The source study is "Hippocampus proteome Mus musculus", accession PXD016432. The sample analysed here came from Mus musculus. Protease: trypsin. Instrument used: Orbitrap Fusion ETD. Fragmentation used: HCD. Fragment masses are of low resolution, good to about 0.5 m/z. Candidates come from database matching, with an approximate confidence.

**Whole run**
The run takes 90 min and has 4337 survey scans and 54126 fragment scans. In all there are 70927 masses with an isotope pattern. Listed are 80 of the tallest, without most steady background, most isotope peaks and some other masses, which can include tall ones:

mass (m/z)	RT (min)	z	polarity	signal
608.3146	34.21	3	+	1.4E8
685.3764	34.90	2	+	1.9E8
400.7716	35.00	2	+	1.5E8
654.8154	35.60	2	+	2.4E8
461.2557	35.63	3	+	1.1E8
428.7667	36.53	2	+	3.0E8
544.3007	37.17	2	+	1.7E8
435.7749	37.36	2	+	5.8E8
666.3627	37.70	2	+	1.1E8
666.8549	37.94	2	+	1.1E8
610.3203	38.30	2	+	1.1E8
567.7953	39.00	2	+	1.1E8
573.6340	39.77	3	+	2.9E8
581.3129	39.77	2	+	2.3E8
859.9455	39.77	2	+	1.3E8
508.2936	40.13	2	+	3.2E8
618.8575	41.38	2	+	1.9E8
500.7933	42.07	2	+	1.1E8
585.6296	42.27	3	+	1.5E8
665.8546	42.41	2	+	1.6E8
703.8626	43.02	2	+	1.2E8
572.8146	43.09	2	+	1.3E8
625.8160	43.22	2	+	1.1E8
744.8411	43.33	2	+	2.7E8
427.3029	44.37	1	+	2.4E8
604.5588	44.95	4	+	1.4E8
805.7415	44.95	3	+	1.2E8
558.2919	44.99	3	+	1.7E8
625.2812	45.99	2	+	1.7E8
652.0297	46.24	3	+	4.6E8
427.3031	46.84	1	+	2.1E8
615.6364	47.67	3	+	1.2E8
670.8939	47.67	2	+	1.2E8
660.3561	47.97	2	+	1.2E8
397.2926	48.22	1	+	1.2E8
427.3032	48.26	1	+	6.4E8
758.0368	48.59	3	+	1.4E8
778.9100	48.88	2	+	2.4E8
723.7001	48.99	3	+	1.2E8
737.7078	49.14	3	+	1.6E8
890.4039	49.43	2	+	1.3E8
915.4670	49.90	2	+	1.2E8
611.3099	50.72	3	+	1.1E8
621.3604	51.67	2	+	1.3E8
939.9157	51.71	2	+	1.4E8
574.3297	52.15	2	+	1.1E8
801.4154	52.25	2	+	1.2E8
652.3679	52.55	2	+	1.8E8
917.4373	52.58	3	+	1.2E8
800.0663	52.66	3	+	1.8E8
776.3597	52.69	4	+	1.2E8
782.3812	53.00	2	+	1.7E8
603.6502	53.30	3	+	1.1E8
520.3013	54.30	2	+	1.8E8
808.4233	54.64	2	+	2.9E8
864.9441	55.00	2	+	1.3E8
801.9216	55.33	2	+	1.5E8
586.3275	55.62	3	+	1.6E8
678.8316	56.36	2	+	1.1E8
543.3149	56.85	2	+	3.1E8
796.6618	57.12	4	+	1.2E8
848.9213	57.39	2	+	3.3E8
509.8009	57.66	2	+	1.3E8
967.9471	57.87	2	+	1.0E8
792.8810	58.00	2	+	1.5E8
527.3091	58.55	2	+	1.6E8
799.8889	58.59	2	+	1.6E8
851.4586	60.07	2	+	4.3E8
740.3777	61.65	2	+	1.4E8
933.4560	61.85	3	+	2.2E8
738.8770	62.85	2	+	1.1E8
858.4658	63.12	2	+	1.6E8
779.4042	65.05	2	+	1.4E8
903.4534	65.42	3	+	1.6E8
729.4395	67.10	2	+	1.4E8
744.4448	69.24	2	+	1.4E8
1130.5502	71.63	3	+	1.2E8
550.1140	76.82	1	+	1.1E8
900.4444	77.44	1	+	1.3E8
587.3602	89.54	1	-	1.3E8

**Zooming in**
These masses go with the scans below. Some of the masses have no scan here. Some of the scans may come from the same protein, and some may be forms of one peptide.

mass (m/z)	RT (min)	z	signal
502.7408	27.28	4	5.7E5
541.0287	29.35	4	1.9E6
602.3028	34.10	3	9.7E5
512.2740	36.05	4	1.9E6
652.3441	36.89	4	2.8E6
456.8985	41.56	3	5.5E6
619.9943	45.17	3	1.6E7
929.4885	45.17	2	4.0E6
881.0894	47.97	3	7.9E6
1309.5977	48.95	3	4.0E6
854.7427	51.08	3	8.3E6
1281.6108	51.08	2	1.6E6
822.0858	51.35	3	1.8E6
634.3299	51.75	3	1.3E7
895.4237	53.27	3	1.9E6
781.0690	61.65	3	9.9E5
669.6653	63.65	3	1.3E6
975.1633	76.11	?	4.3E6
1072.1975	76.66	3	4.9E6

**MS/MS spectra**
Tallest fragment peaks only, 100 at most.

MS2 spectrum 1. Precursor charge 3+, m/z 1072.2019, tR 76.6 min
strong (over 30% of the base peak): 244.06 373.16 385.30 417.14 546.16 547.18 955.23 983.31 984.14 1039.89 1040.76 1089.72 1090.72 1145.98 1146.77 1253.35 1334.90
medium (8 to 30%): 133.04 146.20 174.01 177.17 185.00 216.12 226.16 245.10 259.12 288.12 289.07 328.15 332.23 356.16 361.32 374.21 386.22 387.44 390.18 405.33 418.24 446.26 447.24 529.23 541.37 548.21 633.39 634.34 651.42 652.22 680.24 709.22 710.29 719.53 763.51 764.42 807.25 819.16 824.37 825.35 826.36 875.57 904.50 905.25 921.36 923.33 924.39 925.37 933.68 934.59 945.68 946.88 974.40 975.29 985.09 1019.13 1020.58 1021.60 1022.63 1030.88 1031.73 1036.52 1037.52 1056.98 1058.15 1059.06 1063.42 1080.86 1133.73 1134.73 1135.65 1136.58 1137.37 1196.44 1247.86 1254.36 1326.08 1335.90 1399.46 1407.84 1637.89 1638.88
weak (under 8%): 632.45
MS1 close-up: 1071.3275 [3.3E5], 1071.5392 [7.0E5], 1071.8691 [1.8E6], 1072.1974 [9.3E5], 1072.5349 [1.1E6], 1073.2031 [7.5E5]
Peak labels:
mz,ion
332.23,y3
446.26,y4
632.45,y6
763.51,y7
933.68,y9
1020.58,y10
1133.73,y11
819.16,y15^2+
875.57,y16^2+
983.31,y19^2+
1039.89,y20^2+
1145.98,y22^2+
905.25,b16^2+
Putative IDs:
1. [Carbamyl]-MDEEYDVIVLGTGLTEC[Carbamidomethyl]ILSGIMSVNGKK	moderate

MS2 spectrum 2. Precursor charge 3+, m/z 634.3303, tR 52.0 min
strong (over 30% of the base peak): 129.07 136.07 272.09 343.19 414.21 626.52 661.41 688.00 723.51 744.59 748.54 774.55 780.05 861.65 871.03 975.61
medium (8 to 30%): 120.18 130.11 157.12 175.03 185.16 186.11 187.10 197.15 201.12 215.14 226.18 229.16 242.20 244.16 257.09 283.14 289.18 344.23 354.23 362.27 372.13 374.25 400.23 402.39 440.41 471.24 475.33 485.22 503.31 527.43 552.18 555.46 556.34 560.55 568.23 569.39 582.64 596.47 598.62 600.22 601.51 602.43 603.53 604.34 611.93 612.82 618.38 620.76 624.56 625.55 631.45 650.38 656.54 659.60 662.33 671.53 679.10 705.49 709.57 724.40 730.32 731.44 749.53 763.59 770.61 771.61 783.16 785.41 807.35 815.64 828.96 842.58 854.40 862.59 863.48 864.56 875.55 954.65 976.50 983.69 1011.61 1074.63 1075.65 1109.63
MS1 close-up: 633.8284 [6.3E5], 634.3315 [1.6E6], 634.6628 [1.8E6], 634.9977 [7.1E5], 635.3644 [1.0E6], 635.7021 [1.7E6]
Peak labels:
mz,ion
175.03,y1
374.25,y3
475.33,y4
604.34,y5
661.41,y6
774.55,y7
861.65,y8
975.61,y9
1074.63,y10
659.60,y12^2+
688.00,y13^2+
744.59,y14^2+
780.05,y15^2+
815.64,y16^2+
272.09,b2
343.19,b3
414.21,b4
527.43,b5
244.16,a2
662.33,y6 iso1
862.59,y8 iso1
976.50,y9 iso1
1075.65,y10 iso1
Putative IDs:
1. [Carbamyl]-DLAALGDKVNSLGETAQR	strong

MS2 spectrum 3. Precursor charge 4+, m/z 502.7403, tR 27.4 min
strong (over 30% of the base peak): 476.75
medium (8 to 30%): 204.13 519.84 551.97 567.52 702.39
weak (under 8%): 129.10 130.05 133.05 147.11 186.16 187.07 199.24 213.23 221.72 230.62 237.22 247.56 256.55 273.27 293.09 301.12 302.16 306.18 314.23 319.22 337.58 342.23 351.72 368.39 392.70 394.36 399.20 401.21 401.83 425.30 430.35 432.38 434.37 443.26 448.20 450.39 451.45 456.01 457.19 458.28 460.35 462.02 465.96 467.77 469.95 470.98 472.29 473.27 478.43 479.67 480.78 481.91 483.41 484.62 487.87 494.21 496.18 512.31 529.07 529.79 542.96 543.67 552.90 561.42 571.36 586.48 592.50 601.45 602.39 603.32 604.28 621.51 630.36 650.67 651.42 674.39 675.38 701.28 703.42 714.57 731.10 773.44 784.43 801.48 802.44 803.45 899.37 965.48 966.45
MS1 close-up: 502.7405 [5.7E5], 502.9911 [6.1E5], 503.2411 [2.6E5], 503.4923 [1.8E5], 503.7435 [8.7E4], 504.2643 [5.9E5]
Peak labels:
mz,ion
204.13,y2
319.22,y3
448.20,y4
443.26,b4
603.32,b5
702.39,b6
801.48,b7
630.36,b11^2+
301.12,y3-H2O
674.39,a6
604.28,b5 iso1
703.42,b6 iso1
Putative IDs:
1. RGQTC[Carbamidomethyl]VVHYTGM[Carbamidomethyl]LEDGK	moderate
2. RGQTC[Carbamidomethyl]VVH[Carbamidomethyl]YTGMLEDGK	very weak

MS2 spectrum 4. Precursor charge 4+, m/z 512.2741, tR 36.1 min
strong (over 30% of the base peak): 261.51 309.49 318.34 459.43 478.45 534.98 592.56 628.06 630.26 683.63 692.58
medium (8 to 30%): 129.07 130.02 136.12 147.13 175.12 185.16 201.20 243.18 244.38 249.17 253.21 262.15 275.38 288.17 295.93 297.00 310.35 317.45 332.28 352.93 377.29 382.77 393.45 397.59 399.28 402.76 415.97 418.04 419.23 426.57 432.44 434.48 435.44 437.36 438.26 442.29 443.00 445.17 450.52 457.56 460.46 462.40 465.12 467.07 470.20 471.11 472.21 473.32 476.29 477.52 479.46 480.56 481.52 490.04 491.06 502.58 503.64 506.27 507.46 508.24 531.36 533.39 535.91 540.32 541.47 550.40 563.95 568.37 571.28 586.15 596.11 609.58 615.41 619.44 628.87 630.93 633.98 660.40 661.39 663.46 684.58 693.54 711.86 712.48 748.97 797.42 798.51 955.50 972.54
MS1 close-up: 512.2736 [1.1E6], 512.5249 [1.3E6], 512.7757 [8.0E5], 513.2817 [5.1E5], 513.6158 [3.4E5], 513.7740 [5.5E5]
Peak labels:
mz,ion
147.13,y1
531.36,y4
660.40,y5
797.42,y6
955.50,y8
478.45,y8^2+
534.98,y9^2+
592.56,y10^2+
628.06,y11^2+
692.58,y12^2+
748.97,y13^2+
437.36,b3
550.40,b4
663.46,b5
432.44,b7^2+
490.04,b8^2+
419.23,b3-H2O or y11^3+
661.39,y5 iso1
798.51,y6 iso1
Putative IDs:
1. [Carbamyl]-KHQLLEADISAHEDRLK	weak
2. K[Carbamyl]HQLLEADISAHEDRLK	very weak

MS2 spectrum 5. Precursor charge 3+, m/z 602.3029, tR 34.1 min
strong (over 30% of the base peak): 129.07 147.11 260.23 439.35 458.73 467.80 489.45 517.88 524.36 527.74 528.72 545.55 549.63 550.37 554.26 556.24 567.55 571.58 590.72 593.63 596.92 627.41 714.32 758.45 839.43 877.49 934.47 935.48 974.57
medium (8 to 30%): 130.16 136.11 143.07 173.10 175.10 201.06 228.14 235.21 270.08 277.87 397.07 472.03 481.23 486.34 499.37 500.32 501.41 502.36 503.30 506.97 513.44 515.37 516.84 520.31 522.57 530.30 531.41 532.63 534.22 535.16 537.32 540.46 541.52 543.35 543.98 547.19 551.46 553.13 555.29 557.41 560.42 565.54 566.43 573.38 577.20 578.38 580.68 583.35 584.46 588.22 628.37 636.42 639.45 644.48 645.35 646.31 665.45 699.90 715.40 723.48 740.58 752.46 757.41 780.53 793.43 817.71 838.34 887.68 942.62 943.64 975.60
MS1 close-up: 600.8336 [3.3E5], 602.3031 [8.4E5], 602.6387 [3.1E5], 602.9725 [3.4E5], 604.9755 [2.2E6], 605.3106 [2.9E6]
Peak labels: no assignments
Putative IDs: no peptide assigned

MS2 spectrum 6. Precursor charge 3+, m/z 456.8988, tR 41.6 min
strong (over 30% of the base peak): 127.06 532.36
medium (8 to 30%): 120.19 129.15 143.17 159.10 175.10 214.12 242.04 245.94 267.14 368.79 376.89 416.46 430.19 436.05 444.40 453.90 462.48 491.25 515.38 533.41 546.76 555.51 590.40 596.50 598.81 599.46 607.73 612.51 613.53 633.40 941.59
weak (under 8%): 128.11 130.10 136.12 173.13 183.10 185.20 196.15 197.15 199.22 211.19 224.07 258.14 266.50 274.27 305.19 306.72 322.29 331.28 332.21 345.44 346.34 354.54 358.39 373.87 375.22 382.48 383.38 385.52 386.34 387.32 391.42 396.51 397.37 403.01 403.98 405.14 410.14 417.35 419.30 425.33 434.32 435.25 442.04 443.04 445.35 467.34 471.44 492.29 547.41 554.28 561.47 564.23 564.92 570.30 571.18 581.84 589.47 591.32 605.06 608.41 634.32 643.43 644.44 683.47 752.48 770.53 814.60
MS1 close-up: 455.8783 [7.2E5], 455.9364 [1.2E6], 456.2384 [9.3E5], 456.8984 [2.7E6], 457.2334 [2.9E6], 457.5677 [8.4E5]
Peak labels:
mz,ion
175.10,y1
375.22,y3
590.40,y6
555.51,y11^2+
331.28,b4
444.40,b5
462.48,b10^2+
515.38,y5-H2O
591.32,y6 iso1
Putative IDs:
1. TSAALSTM[Oxidation]GSAISR	very strong

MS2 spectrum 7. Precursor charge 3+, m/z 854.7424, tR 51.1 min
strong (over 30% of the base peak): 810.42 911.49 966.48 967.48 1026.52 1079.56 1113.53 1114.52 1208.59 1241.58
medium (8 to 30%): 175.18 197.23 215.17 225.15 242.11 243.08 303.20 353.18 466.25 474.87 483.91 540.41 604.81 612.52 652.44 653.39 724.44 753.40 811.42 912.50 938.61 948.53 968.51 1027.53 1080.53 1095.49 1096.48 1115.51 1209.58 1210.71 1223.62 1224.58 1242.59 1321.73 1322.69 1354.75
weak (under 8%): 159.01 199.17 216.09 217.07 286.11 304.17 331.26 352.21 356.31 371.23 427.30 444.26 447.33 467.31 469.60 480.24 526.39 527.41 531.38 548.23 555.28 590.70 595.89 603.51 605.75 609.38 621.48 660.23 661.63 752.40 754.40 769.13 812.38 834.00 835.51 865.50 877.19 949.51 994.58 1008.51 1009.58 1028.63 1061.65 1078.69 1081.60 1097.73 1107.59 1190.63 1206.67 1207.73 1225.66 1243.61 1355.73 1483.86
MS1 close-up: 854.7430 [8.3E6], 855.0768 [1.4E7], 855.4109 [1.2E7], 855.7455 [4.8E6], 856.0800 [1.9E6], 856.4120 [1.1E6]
Peak labels:
mz,ion
175.18,y1
303.20,y2
466.25,y3
652.44,y4
753.40,y5
810.42,y6
911.49,y7
1026.52,y8
1113.53,y9
1241.58,y10
621.48,y10^2+
1354.75,y11
215.17,b2
352.21,b3
480.24,b4
609.38,b5
724.44,b6
427.30,b7^2+
966.48,b8
483.91,b8^2+
1079.56,b9
540.41,b9^2+
1208.59,b10
604.81,b10^2+
1321.73,b11
769.13,b13^2+
877.19,b15^2+
1008.51,y8-H2O
1095.49,y9-H2O
1224.58,y10-NH3
612.52,y10-H2O^2+
197.23,b2-H2O
948.53,b8-H2O
1061.65,b9-H2O
1190.63,b10-H2O
467.31,y3 iso1
653.39,y4 iso1
754.40,y5 iso1
811.42,y6 iso1
912.50,y7 iso1
967.48,b8 iso1
1027.53,y8 iso1
1080.53,b9 iso1
1114.52,y9 iso1
1209.58,b10 iso1
1225.66,y10-NH3 iso1
1242.59,y10 iso1
1322.69,b11 iso1
1355.73,y11 iso1
Putative IDs:
1. TIHQEDELIEIQSDTGTWYQR	very strong

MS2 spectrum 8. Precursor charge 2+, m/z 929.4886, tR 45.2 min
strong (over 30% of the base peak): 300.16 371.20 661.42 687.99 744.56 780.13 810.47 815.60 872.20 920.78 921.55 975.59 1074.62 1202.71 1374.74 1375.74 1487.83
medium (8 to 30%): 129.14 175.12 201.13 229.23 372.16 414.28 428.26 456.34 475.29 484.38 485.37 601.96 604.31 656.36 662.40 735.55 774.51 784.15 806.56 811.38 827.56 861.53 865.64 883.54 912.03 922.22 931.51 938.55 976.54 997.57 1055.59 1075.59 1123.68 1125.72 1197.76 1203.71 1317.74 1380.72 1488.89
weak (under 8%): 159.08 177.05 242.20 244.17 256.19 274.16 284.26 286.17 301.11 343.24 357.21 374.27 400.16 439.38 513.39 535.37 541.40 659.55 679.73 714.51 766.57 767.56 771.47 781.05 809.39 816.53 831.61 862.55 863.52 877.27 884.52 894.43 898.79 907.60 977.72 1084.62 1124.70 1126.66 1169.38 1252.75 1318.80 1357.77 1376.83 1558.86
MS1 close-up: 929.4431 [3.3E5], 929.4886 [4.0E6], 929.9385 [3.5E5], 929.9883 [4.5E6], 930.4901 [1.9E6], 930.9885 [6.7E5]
Relative to scan 2, this peptide measures about 43.01 Da lighter. Recurring here: that scan's y8, y9, y10, y12^2+, y13^2+, y14^2+, y15^2+ and y16^2+. Moved by the same mass: that scan's b2 to 229.23, b3 to 300.16, b4 to 371.20, b5 to 484.38.
Peak labels:
mz,ion
175.12,y1
374.27,y3
475.29,y4
604.31,y5
661.42,y6
774.51,y7
861.53,y8
975.59,y9
1074.62,y10
1202.71,y11
601.96,y11^2+
1317.74,y12
659.55,y12^2+
1374.74,y13
687.99,y13^2+
1487.83,y14
744.56,y14^2+
1558.86,y15
780.13,y15^2+
815.60,y16^2+
872.20,y17^2+
229.23,b2
300.16,b3
371.20,b4
484.38,b5
541.40,b6
656.36,b7
883.54,b9
997.57,b10
1084.62,b11
1197.76,b12
286.17,y2-NH3
357.21,y3-NH3
1357.77,y13-NH3
735.55,y14-H2O^2+
806.56,y16-H2O^2+
766.57,b8-H2O
767.56,b8-NH3
201.13,a2
343.24,a4
456.34,a5
513.39,a6
920.78,prec-H2O^2+
372.16,b4 iso1
662.40,y6 iso1
862.55,y8 iso1
884.52,b9 iso1
976.54,y9 iso1
1075.59,y10 iso1
1203.71,y11 iso1
1318.80,y12 iso1
1375.74,y13 iso1
1488.89,y14 iso1
Putative IDs:
1. DLAALGDKVNSLGETAQR	very strong

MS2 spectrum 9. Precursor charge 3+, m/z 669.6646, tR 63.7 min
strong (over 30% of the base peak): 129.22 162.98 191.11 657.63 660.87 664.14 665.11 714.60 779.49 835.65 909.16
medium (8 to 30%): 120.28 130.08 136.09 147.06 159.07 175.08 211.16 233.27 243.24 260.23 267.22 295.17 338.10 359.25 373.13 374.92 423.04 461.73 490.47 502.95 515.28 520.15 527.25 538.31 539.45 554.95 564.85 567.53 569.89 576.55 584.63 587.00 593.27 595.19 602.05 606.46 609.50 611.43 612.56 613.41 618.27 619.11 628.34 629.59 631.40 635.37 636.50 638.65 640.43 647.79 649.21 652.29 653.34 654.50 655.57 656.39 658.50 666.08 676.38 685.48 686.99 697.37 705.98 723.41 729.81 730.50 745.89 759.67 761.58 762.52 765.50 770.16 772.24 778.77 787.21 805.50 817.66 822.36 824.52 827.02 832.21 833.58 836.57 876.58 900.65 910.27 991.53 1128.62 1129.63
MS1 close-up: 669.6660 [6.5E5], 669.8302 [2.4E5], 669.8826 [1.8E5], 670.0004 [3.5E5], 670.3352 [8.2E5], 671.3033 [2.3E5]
Peak labels:
mz,ion
147.06,y1
260.23,y2
359.25,y3
490.47,y4
676.38,y5
876.58,y7
991.53,y8
1128.62,y9
564.85,y9^2+
657.63,y11^2+
714.60,y12^2+
778.77,y13^2+
835.65,y14^2+
909.16,y15^2+
191.11,b1
338.10,b2
759.67,b12^2+
129.22,y1-H2O
162.98,a1
159.07,imm(W)
1129.63,y9 iso1
Putative IDs:
1. [Carbamyl]-FFLENGKHDEAWMVLK	strong

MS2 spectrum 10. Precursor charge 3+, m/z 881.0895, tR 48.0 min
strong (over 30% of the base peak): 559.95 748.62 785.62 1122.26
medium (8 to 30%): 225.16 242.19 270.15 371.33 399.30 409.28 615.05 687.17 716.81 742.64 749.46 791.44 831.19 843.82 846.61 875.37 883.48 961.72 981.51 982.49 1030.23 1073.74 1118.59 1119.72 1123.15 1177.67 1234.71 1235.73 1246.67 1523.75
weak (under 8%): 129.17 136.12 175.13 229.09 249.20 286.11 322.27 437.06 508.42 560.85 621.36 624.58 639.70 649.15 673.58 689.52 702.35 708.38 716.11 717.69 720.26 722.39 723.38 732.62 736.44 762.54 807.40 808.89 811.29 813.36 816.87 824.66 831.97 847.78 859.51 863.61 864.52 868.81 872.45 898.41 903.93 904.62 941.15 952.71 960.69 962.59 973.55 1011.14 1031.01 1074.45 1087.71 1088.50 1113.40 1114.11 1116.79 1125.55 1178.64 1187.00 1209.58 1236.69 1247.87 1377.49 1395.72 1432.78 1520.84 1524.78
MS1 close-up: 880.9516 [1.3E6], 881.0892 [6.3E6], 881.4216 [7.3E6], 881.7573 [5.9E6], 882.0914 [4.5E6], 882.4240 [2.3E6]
Peak labels:
mz,ion
175.13,y1
322.27,y2
409.28,y3
508.42,y4
621.36,y5
722.39,y6
981.51,y8
1118.59,y9
559.95,y9^2+
1246.67,y10
1432.78,y12
716.81,y12^2+
846.61,y14^2+
903.93,y15^2+
961.72,y16^2+
1030.23,y17^2+
687.17,y17^3+
1073.74,y18^2+
1122.26,y19^2+
748.62,y19^3+
791.44,y20^3+
270.15,b3
399.30,b4
1209.58,b11
1395.72,b13
1523.75,b14
762.54,b14^2+
831.19,b15^2+
1011.14,b18^2+
1177.67,y20-H2O^2+
785.62,y20-H2O^3+
702.35,b7-H2O
242.19,a3
371.33,a4
807.40,a8
875.37,prec-H2O^3+
723.38,y6 iso1
982.49,y8 iso1
1119.72,y9 iso1
1247.87,y10 iso1
1524.78,b14 iso1
Putative IDs:
1. LGVEPSHDDC[Carbamidomethyl]VSVQHVC[Carbamidomethyl]TIVSFR	very strong

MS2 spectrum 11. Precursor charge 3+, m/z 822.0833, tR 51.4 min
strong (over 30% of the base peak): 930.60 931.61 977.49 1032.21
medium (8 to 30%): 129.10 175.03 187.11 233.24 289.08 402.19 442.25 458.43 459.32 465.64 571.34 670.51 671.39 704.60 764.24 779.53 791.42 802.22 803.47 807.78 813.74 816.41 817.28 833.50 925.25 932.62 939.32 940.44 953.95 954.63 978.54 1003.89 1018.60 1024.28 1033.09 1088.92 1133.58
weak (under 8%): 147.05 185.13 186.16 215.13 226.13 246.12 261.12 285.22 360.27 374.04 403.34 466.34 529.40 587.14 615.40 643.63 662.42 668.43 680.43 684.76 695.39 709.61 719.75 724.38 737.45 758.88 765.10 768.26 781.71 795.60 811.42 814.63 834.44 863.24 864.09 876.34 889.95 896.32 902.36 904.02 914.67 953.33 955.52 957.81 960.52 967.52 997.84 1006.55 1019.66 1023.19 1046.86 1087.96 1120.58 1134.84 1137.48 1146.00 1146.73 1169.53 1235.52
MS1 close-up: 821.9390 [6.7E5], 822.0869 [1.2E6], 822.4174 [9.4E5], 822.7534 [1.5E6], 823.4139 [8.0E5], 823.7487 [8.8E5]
Peak labels:
mz,ion
458.43,y4
571.34,y5
670.51,y6
833.50,y7
930.60,y8
889.95,y15^2+
953.95,y17^2+
1032.21,y19^2+
1088.92,y20^2+
175.03,b1
289.08,b2
402.19,b3
459.32,b4
1120.58,b10
1235.52,b11
442.25,b4-NH3
668.43,b7-H2O
147.05,a1
261.12,a2
977.49,a9
764.24,y21^3+ or b21^3+
1003.89,y18^2+ or b18^2+
834.44,y7 iso1
931.61,y8 iso1
Putative IDs:
1. [Carbamyl]-MNLGVGAYRDDNGKPYVLPSVR	strong

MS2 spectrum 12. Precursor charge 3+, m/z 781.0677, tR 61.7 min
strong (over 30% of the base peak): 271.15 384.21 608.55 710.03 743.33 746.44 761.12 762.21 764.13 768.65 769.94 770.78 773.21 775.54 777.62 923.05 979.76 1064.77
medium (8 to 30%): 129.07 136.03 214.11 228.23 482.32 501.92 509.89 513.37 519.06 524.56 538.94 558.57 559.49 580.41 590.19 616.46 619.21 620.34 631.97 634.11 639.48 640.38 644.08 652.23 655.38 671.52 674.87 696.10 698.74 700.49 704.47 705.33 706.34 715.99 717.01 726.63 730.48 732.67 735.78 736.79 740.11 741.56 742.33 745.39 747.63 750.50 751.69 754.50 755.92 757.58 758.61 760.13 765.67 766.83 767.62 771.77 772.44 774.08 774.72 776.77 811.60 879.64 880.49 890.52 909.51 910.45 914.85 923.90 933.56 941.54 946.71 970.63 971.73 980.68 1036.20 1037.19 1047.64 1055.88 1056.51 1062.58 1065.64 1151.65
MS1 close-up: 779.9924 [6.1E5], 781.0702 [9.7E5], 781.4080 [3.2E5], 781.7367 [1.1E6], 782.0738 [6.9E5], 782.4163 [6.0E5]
Peak labels:
mz,ion
608.55,y5
909.51,y8
761.12,y13^2+
879.64,y15^2+
923.05,y16^2+
979.76,y17^2+
1036.20,y18^2+
1064.77,y19^2+
710.03,y19^3+
743.33,y20^3+
214.11,b2
271.15,b3
384.21,b4
933.56,b9
1062.58,b10
717.01,b13^2+
129.07,y1-H2O
706.34,y6-NH3
136.03,imm(Y)
910.45,y8 iso1
Putative IDs:
1. [Carbamyl]-AVGLISHVLEQNQEGDAAYRK	strong

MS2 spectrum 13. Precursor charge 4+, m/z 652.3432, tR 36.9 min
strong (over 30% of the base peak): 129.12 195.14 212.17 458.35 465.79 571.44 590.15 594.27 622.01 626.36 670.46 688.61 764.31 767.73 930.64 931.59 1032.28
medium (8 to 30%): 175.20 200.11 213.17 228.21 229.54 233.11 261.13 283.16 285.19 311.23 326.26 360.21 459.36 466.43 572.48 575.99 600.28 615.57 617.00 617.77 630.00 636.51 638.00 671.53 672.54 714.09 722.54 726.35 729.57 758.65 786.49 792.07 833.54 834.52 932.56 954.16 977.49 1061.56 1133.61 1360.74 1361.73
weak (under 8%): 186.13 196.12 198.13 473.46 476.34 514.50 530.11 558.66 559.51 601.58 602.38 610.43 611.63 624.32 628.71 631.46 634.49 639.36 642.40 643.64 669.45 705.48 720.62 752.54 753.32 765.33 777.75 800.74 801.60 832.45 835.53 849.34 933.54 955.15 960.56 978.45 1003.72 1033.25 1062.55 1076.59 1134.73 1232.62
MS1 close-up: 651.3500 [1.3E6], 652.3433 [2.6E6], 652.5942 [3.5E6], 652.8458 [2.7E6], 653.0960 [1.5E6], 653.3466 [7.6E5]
Peak labels: no assignments
Putative IDs: none found

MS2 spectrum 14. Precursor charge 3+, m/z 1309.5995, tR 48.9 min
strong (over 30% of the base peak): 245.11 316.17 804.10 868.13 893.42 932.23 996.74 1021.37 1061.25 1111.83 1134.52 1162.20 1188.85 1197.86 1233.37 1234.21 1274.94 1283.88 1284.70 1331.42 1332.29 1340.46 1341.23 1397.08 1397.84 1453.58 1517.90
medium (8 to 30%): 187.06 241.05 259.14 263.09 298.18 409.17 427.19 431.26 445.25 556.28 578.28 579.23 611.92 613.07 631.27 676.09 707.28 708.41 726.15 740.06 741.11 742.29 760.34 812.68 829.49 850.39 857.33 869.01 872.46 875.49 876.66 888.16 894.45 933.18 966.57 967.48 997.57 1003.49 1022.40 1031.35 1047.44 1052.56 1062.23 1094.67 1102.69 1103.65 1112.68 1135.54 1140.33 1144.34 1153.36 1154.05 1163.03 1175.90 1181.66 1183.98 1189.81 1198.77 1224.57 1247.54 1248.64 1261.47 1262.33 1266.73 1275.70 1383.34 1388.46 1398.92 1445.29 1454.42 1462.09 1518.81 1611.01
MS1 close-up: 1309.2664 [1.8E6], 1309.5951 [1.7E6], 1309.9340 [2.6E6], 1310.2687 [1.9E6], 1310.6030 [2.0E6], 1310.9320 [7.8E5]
Peak labels:
mz,ion
263.09,y2
578.28,y5
707.28,y6
893.42,y8
1021.37,y9
1134.52,y10
1247.54,y11
829.49,b7
966.57,b8
1094.67,b9
611.92,b10^2+
676.09,b11^2+
740.06,b12^2+
804.10,b13^2+
868.13,b14^2+
932.23,b15^2+
996.74,b16^2+
1061.25,b17^2+
1111.83,b18^2+
1162.20,b19^2+
1197.86,b20^2+
1233.37,b21^2+
1283.88,b22^2+
1340.46,b23^2+
1397.08,b24^2+
1453.58,b25^2+
1003.49,y9-H2O
1102.69,b18-H2O^2+
1331.42,b23-H2O^2+
431.26,y4-H2O or a4
579.23,y5 iso1
708.41,y6 iso1
894.45,y8 iso1
967.48,b8 iso1
1022.40,y9 iso1
1135.54,y10 iso1
1248.64,y11 iso1
Putative IDs:
1. RAAC[Carbamidomethyl]EQLHQQQQQQQEETTAATLLLQGEEEGEED at M+1	very weak
2. RAAC[Carbamidomethyl]EQLHQQQQQQQ[Deamidated]EETTAATLLLQGEEEGEED	very weak
3. RAAC[Carbamidomethyl]EQLHQQQQQQ[Deamidated]QEETTAATLLLQGEEEGEED	very weak
4. RAAC[Carbamidomethyl]EQLHQQQQQ[Deamidated]QQEETTAATLLLQGEEEGEED	very weak

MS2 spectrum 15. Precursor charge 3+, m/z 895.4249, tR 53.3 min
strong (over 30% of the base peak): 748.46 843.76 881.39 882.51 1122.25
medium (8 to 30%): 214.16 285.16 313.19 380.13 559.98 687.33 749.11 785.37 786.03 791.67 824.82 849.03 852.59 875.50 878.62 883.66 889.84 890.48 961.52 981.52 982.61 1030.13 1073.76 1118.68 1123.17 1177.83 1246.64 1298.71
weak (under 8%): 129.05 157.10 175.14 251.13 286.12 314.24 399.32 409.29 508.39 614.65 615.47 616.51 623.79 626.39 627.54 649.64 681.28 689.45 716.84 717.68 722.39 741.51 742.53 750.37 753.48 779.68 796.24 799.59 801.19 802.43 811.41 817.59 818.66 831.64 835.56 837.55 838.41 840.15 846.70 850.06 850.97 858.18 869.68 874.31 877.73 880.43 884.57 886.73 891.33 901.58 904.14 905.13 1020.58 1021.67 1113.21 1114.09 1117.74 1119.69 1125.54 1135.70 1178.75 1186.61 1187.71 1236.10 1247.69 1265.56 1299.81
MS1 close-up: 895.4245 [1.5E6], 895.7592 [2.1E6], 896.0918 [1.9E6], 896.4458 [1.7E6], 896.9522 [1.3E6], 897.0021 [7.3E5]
Against scan 10, this peptide measures about 43.01 Da heavier. Shared peaks include that scan's y15^2+, y16^2+, y17^2+, y17^3+, y18^2+, y19^2+, y19^3+ and y20^3+. Shifted by that mass, divided by the ion's charge: that scan's b3 to 313.19, b15^2+ to 852.59.
Peak labels:
mz,ion
175.14,y1
409.29,y3
508.39,y4
722.39,y6
882.51,y7
981.52,y8
1118.68,y9
559.98,y9^2+
1246.64,y10
904.14,y15^2+
961.52,y16^2+
1030.13,y17^2+
687.33,y17^3+
1073.76,y18^2+
1122.25,y19^2+
748.46,y19^3+
1186.61,y20^2+
791.67,y20^3+
1236.10,y21^2+
824.82,y21^3+
843.76,y22^3+
214.16,b2
313.19,b3
626.39,b6
852.59,b15^2+
285.16,a3
889.84,prec-H2O^3+
627.54,b6 iso1
883.66,y7 iso1
982.61,y8 iso1
1119.69,y9 iso1
1247.69,y10 iso1
Putative IDs:
1. [Carbamyl]-LGVEPSHDDC[Carbamidomethyl]VSVQHVC[Carbamidomethyl]TIVSFR	strong

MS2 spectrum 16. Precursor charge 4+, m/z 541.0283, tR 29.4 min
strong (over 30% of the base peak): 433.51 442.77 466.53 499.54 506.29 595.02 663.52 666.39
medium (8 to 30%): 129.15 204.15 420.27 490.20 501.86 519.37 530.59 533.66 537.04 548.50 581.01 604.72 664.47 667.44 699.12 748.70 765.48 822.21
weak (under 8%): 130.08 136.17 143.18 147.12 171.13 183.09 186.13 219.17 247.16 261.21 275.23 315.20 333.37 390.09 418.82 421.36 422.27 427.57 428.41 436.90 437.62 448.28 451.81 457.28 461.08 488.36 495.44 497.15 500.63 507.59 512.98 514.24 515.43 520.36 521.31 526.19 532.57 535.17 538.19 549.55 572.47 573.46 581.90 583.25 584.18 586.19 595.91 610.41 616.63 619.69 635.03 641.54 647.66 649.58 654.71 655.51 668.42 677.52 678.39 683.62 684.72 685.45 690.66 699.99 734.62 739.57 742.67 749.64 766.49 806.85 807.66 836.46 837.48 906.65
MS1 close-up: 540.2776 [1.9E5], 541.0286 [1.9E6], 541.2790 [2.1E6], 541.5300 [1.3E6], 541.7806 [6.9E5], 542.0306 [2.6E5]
Peak labels:
mz,ion
147.12,y1
204.15,y2
420.27,y4
519.37,y5
666.39,y6
765.48,y7
678.39,b5
595.02,b10^2+
699.12,b12^2+
466.53,b12^3+
748.70,b13^2+
499.54,b13^3+
822.21,b14^2+
548.50,b14^3+
129.15,y1-H2O
442.77,y12^3+ or b11^3+
663.52,b11^2+ or y12^2+
421.36,y4 iso1
520.36,y5 iso1
667.44,y6 iso1
766.49,y7 iso1
Putative IDs:
1. [Carbamyl]-DRPHEGTRPVHAVFVSEGK	very weak

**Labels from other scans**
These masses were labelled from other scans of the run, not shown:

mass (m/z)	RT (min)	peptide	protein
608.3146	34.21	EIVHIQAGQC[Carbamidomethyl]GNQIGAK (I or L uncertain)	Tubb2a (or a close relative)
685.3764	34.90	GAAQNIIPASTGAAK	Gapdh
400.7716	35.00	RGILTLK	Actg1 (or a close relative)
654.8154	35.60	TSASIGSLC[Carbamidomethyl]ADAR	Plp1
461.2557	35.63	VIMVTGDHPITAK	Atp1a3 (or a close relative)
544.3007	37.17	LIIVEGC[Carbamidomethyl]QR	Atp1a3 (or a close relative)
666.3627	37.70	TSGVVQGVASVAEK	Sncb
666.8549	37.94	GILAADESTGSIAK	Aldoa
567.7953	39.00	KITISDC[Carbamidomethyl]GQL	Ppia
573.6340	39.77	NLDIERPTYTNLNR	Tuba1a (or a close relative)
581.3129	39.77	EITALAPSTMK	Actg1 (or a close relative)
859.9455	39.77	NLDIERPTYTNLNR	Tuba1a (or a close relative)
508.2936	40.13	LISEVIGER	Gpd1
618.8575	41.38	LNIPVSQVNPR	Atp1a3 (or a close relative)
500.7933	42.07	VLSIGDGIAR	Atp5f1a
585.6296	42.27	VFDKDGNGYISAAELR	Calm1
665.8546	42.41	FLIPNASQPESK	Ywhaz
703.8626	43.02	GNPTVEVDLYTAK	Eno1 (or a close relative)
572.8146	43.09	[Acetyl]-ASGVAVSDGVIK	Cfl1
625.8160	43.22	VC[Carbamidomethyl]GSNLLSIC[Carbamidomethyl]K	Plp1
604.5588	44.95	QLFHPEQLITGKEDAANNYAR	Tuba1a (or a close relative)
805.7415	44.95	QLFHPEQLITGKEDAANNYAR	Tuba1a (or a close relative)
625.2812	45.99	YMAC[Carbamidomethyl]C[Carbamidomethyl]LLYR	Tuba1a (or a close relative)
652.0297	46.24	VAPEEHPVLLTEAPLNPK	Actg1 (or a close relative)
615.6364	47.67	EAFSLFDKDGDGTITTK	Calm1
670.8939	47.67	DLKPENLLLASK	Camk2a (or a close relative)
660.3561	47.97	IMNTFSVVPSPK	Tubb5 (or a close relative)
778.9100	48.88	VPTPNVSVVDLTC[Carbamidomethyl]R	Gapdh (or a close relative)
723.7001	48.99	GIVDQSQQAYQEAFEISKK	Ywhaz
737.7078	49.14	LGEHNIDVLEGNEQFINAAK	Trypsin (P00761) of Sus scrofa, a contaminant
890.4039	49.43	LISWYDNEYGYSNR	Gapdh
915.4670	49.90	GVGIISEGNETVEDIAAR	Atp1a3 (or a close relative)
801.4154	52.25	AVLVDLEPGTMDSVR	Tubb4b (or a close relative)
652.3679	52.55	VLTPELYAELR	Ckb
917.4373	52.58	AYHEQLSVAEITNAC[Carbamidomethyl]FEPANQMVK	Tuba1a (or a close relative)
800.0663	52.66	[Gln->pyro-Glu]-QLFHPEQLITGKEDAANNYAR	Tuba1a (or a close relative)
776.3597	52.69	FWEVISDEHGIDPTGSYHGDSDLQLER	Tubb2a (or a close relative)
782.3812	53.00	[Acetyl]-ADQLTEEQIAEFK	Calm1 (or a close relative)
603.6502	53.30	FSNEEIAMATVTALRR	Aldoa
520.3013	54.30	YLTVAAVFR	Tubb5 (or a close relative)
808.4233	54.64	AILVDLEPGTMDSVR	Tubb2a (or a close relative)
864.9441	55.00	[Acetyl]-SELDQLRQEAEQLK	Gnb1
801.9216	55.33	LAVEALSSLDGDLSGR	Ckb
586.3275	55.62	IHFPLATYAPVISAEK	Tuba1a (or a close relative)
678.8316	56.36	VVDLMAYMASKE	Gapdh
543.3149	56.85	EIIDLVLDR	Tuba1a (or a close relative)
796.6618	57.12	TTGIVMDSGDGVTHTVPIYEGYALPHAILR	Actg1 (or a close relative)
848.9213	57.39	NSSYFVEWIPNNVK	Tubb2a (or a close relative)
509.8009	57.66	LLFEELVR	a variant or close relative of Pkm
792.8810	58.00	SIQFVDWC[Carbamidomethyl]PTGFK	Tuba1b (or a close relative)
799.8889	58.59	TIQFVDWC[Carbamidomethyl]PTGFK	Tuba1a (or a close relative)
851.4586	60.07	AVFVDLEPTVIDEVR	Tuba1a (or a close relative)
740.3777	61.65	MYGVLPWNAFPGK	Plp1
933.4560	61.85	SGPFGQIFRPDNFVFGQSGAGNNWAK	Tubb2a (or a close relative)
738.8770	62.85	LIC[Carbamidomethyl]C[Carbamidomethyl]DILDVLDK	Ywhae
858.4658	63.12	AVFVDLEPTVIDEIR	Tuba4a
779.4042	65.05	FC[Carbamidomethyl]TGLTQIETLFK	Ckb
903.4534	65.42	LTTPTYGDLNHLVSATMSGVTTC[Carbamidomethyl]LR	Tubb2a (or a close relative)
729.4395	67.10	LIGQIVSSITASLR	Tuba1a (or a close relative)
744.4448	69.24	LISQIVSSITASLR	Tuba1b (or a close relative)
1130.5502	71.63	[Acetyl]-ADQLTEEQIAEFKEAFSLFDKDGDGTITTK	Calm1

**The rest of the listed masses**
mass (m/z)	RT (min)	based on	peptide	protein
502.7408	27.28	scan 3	RGQTC[Carbamidomethyl]VVHYTGM[Carbamidomethyl]LEDGK (site uncertain)	Fkbp1a
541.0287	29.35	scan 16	[Carbamyl]-DRPHEGTRPVHAVFVSEGK (only a guess)	Coro1a, if the peptide is right
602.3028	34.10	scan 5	unlabelled	-
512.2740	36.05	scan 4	[Carbamyl]-KHQLLEADISAHEDRLK (only a guess)	Sptan1, if the peptide is right
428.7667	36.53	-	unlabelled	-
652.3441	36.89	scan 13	unlabelled	-
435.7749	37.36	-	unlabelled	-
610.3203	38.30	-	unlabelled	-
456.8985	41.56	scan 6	TSAALSTM[Oxidation]GSAISR	Tpd52l2
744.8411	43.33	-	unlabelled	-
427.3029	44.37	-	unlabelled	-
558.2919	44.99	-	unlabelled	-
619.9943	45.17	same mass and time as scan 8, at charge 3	DLAALGDKVNSLGETAQR	Sptan1
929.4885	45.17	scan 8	DLAALGDKVNSLGETAQR	Sptan1
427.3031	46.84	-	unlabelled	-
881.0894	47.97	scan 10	LGVEPSHDDC[Carbamidomethyl]VSVQHVC[Carbamidomethyl]TIVSFR	Hk1
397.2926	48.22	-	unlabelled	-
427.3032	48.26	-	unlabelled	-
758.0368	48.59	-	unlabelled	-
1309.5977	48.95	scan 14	RAAC[Carbamidomethyl]EQLHQQQQQQQEETTAATLLLQGEEEGEED at M+1 (only a guess)	Pura, if the peptide is right
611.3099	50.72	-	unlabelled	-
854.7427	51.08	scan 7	TIHQEDELIEIQSDTGTWYQR	Sv2a
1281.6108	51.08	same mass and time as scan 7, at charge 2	TIHQEDELIEIQSDTGTWYQR	Sv2a
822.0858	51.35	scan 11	[Carbamyl]-MNLGVGAYRDDNGKPYVLPSVR	Got2
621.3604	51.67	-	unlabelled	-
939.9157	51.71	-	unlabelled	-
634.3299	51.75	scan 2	[Carbamyl]-DLAALGDKVNSLGETAQR	Sptan1
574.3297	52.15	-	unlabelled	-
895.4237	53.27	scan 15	[Carbamyl]-LGVEPSHDDC[Carbamidomethyl]VSVQHVC[Carbamidomethyl]TIVSFR	Hk1
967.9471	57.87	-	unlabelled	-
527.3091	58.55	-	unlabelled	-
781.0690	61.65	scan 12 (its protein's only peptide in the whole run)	[Carbamyl]-AVGLISHVLEQNQEGDAAYRK	Auh (rests on one peptide)
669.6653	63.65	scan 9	[Carbamyl]-FFLENGKHDEAWMVLK	Sv2a
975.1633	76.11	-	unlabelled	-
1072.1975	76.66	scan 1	[Carbamyl]-MDEEYDVIVLGTGLTEC[Carbamidomethyl]ILSGIMSVNGKK (uncertain)	Gdi1, if the peptide is right
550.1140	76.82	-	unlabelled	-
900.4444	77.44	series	likely an ethoxylated polymer, one of a series with steps of C2H4O	-
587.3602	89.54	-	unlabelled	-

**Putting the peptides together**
- Scans 7 and 9: 2 peptides of Synaptic vesicle glycoprotein 2A (Sv2a, Q9JIS5). These scans cover residues 360-375 and 399-419 of its 742 residues.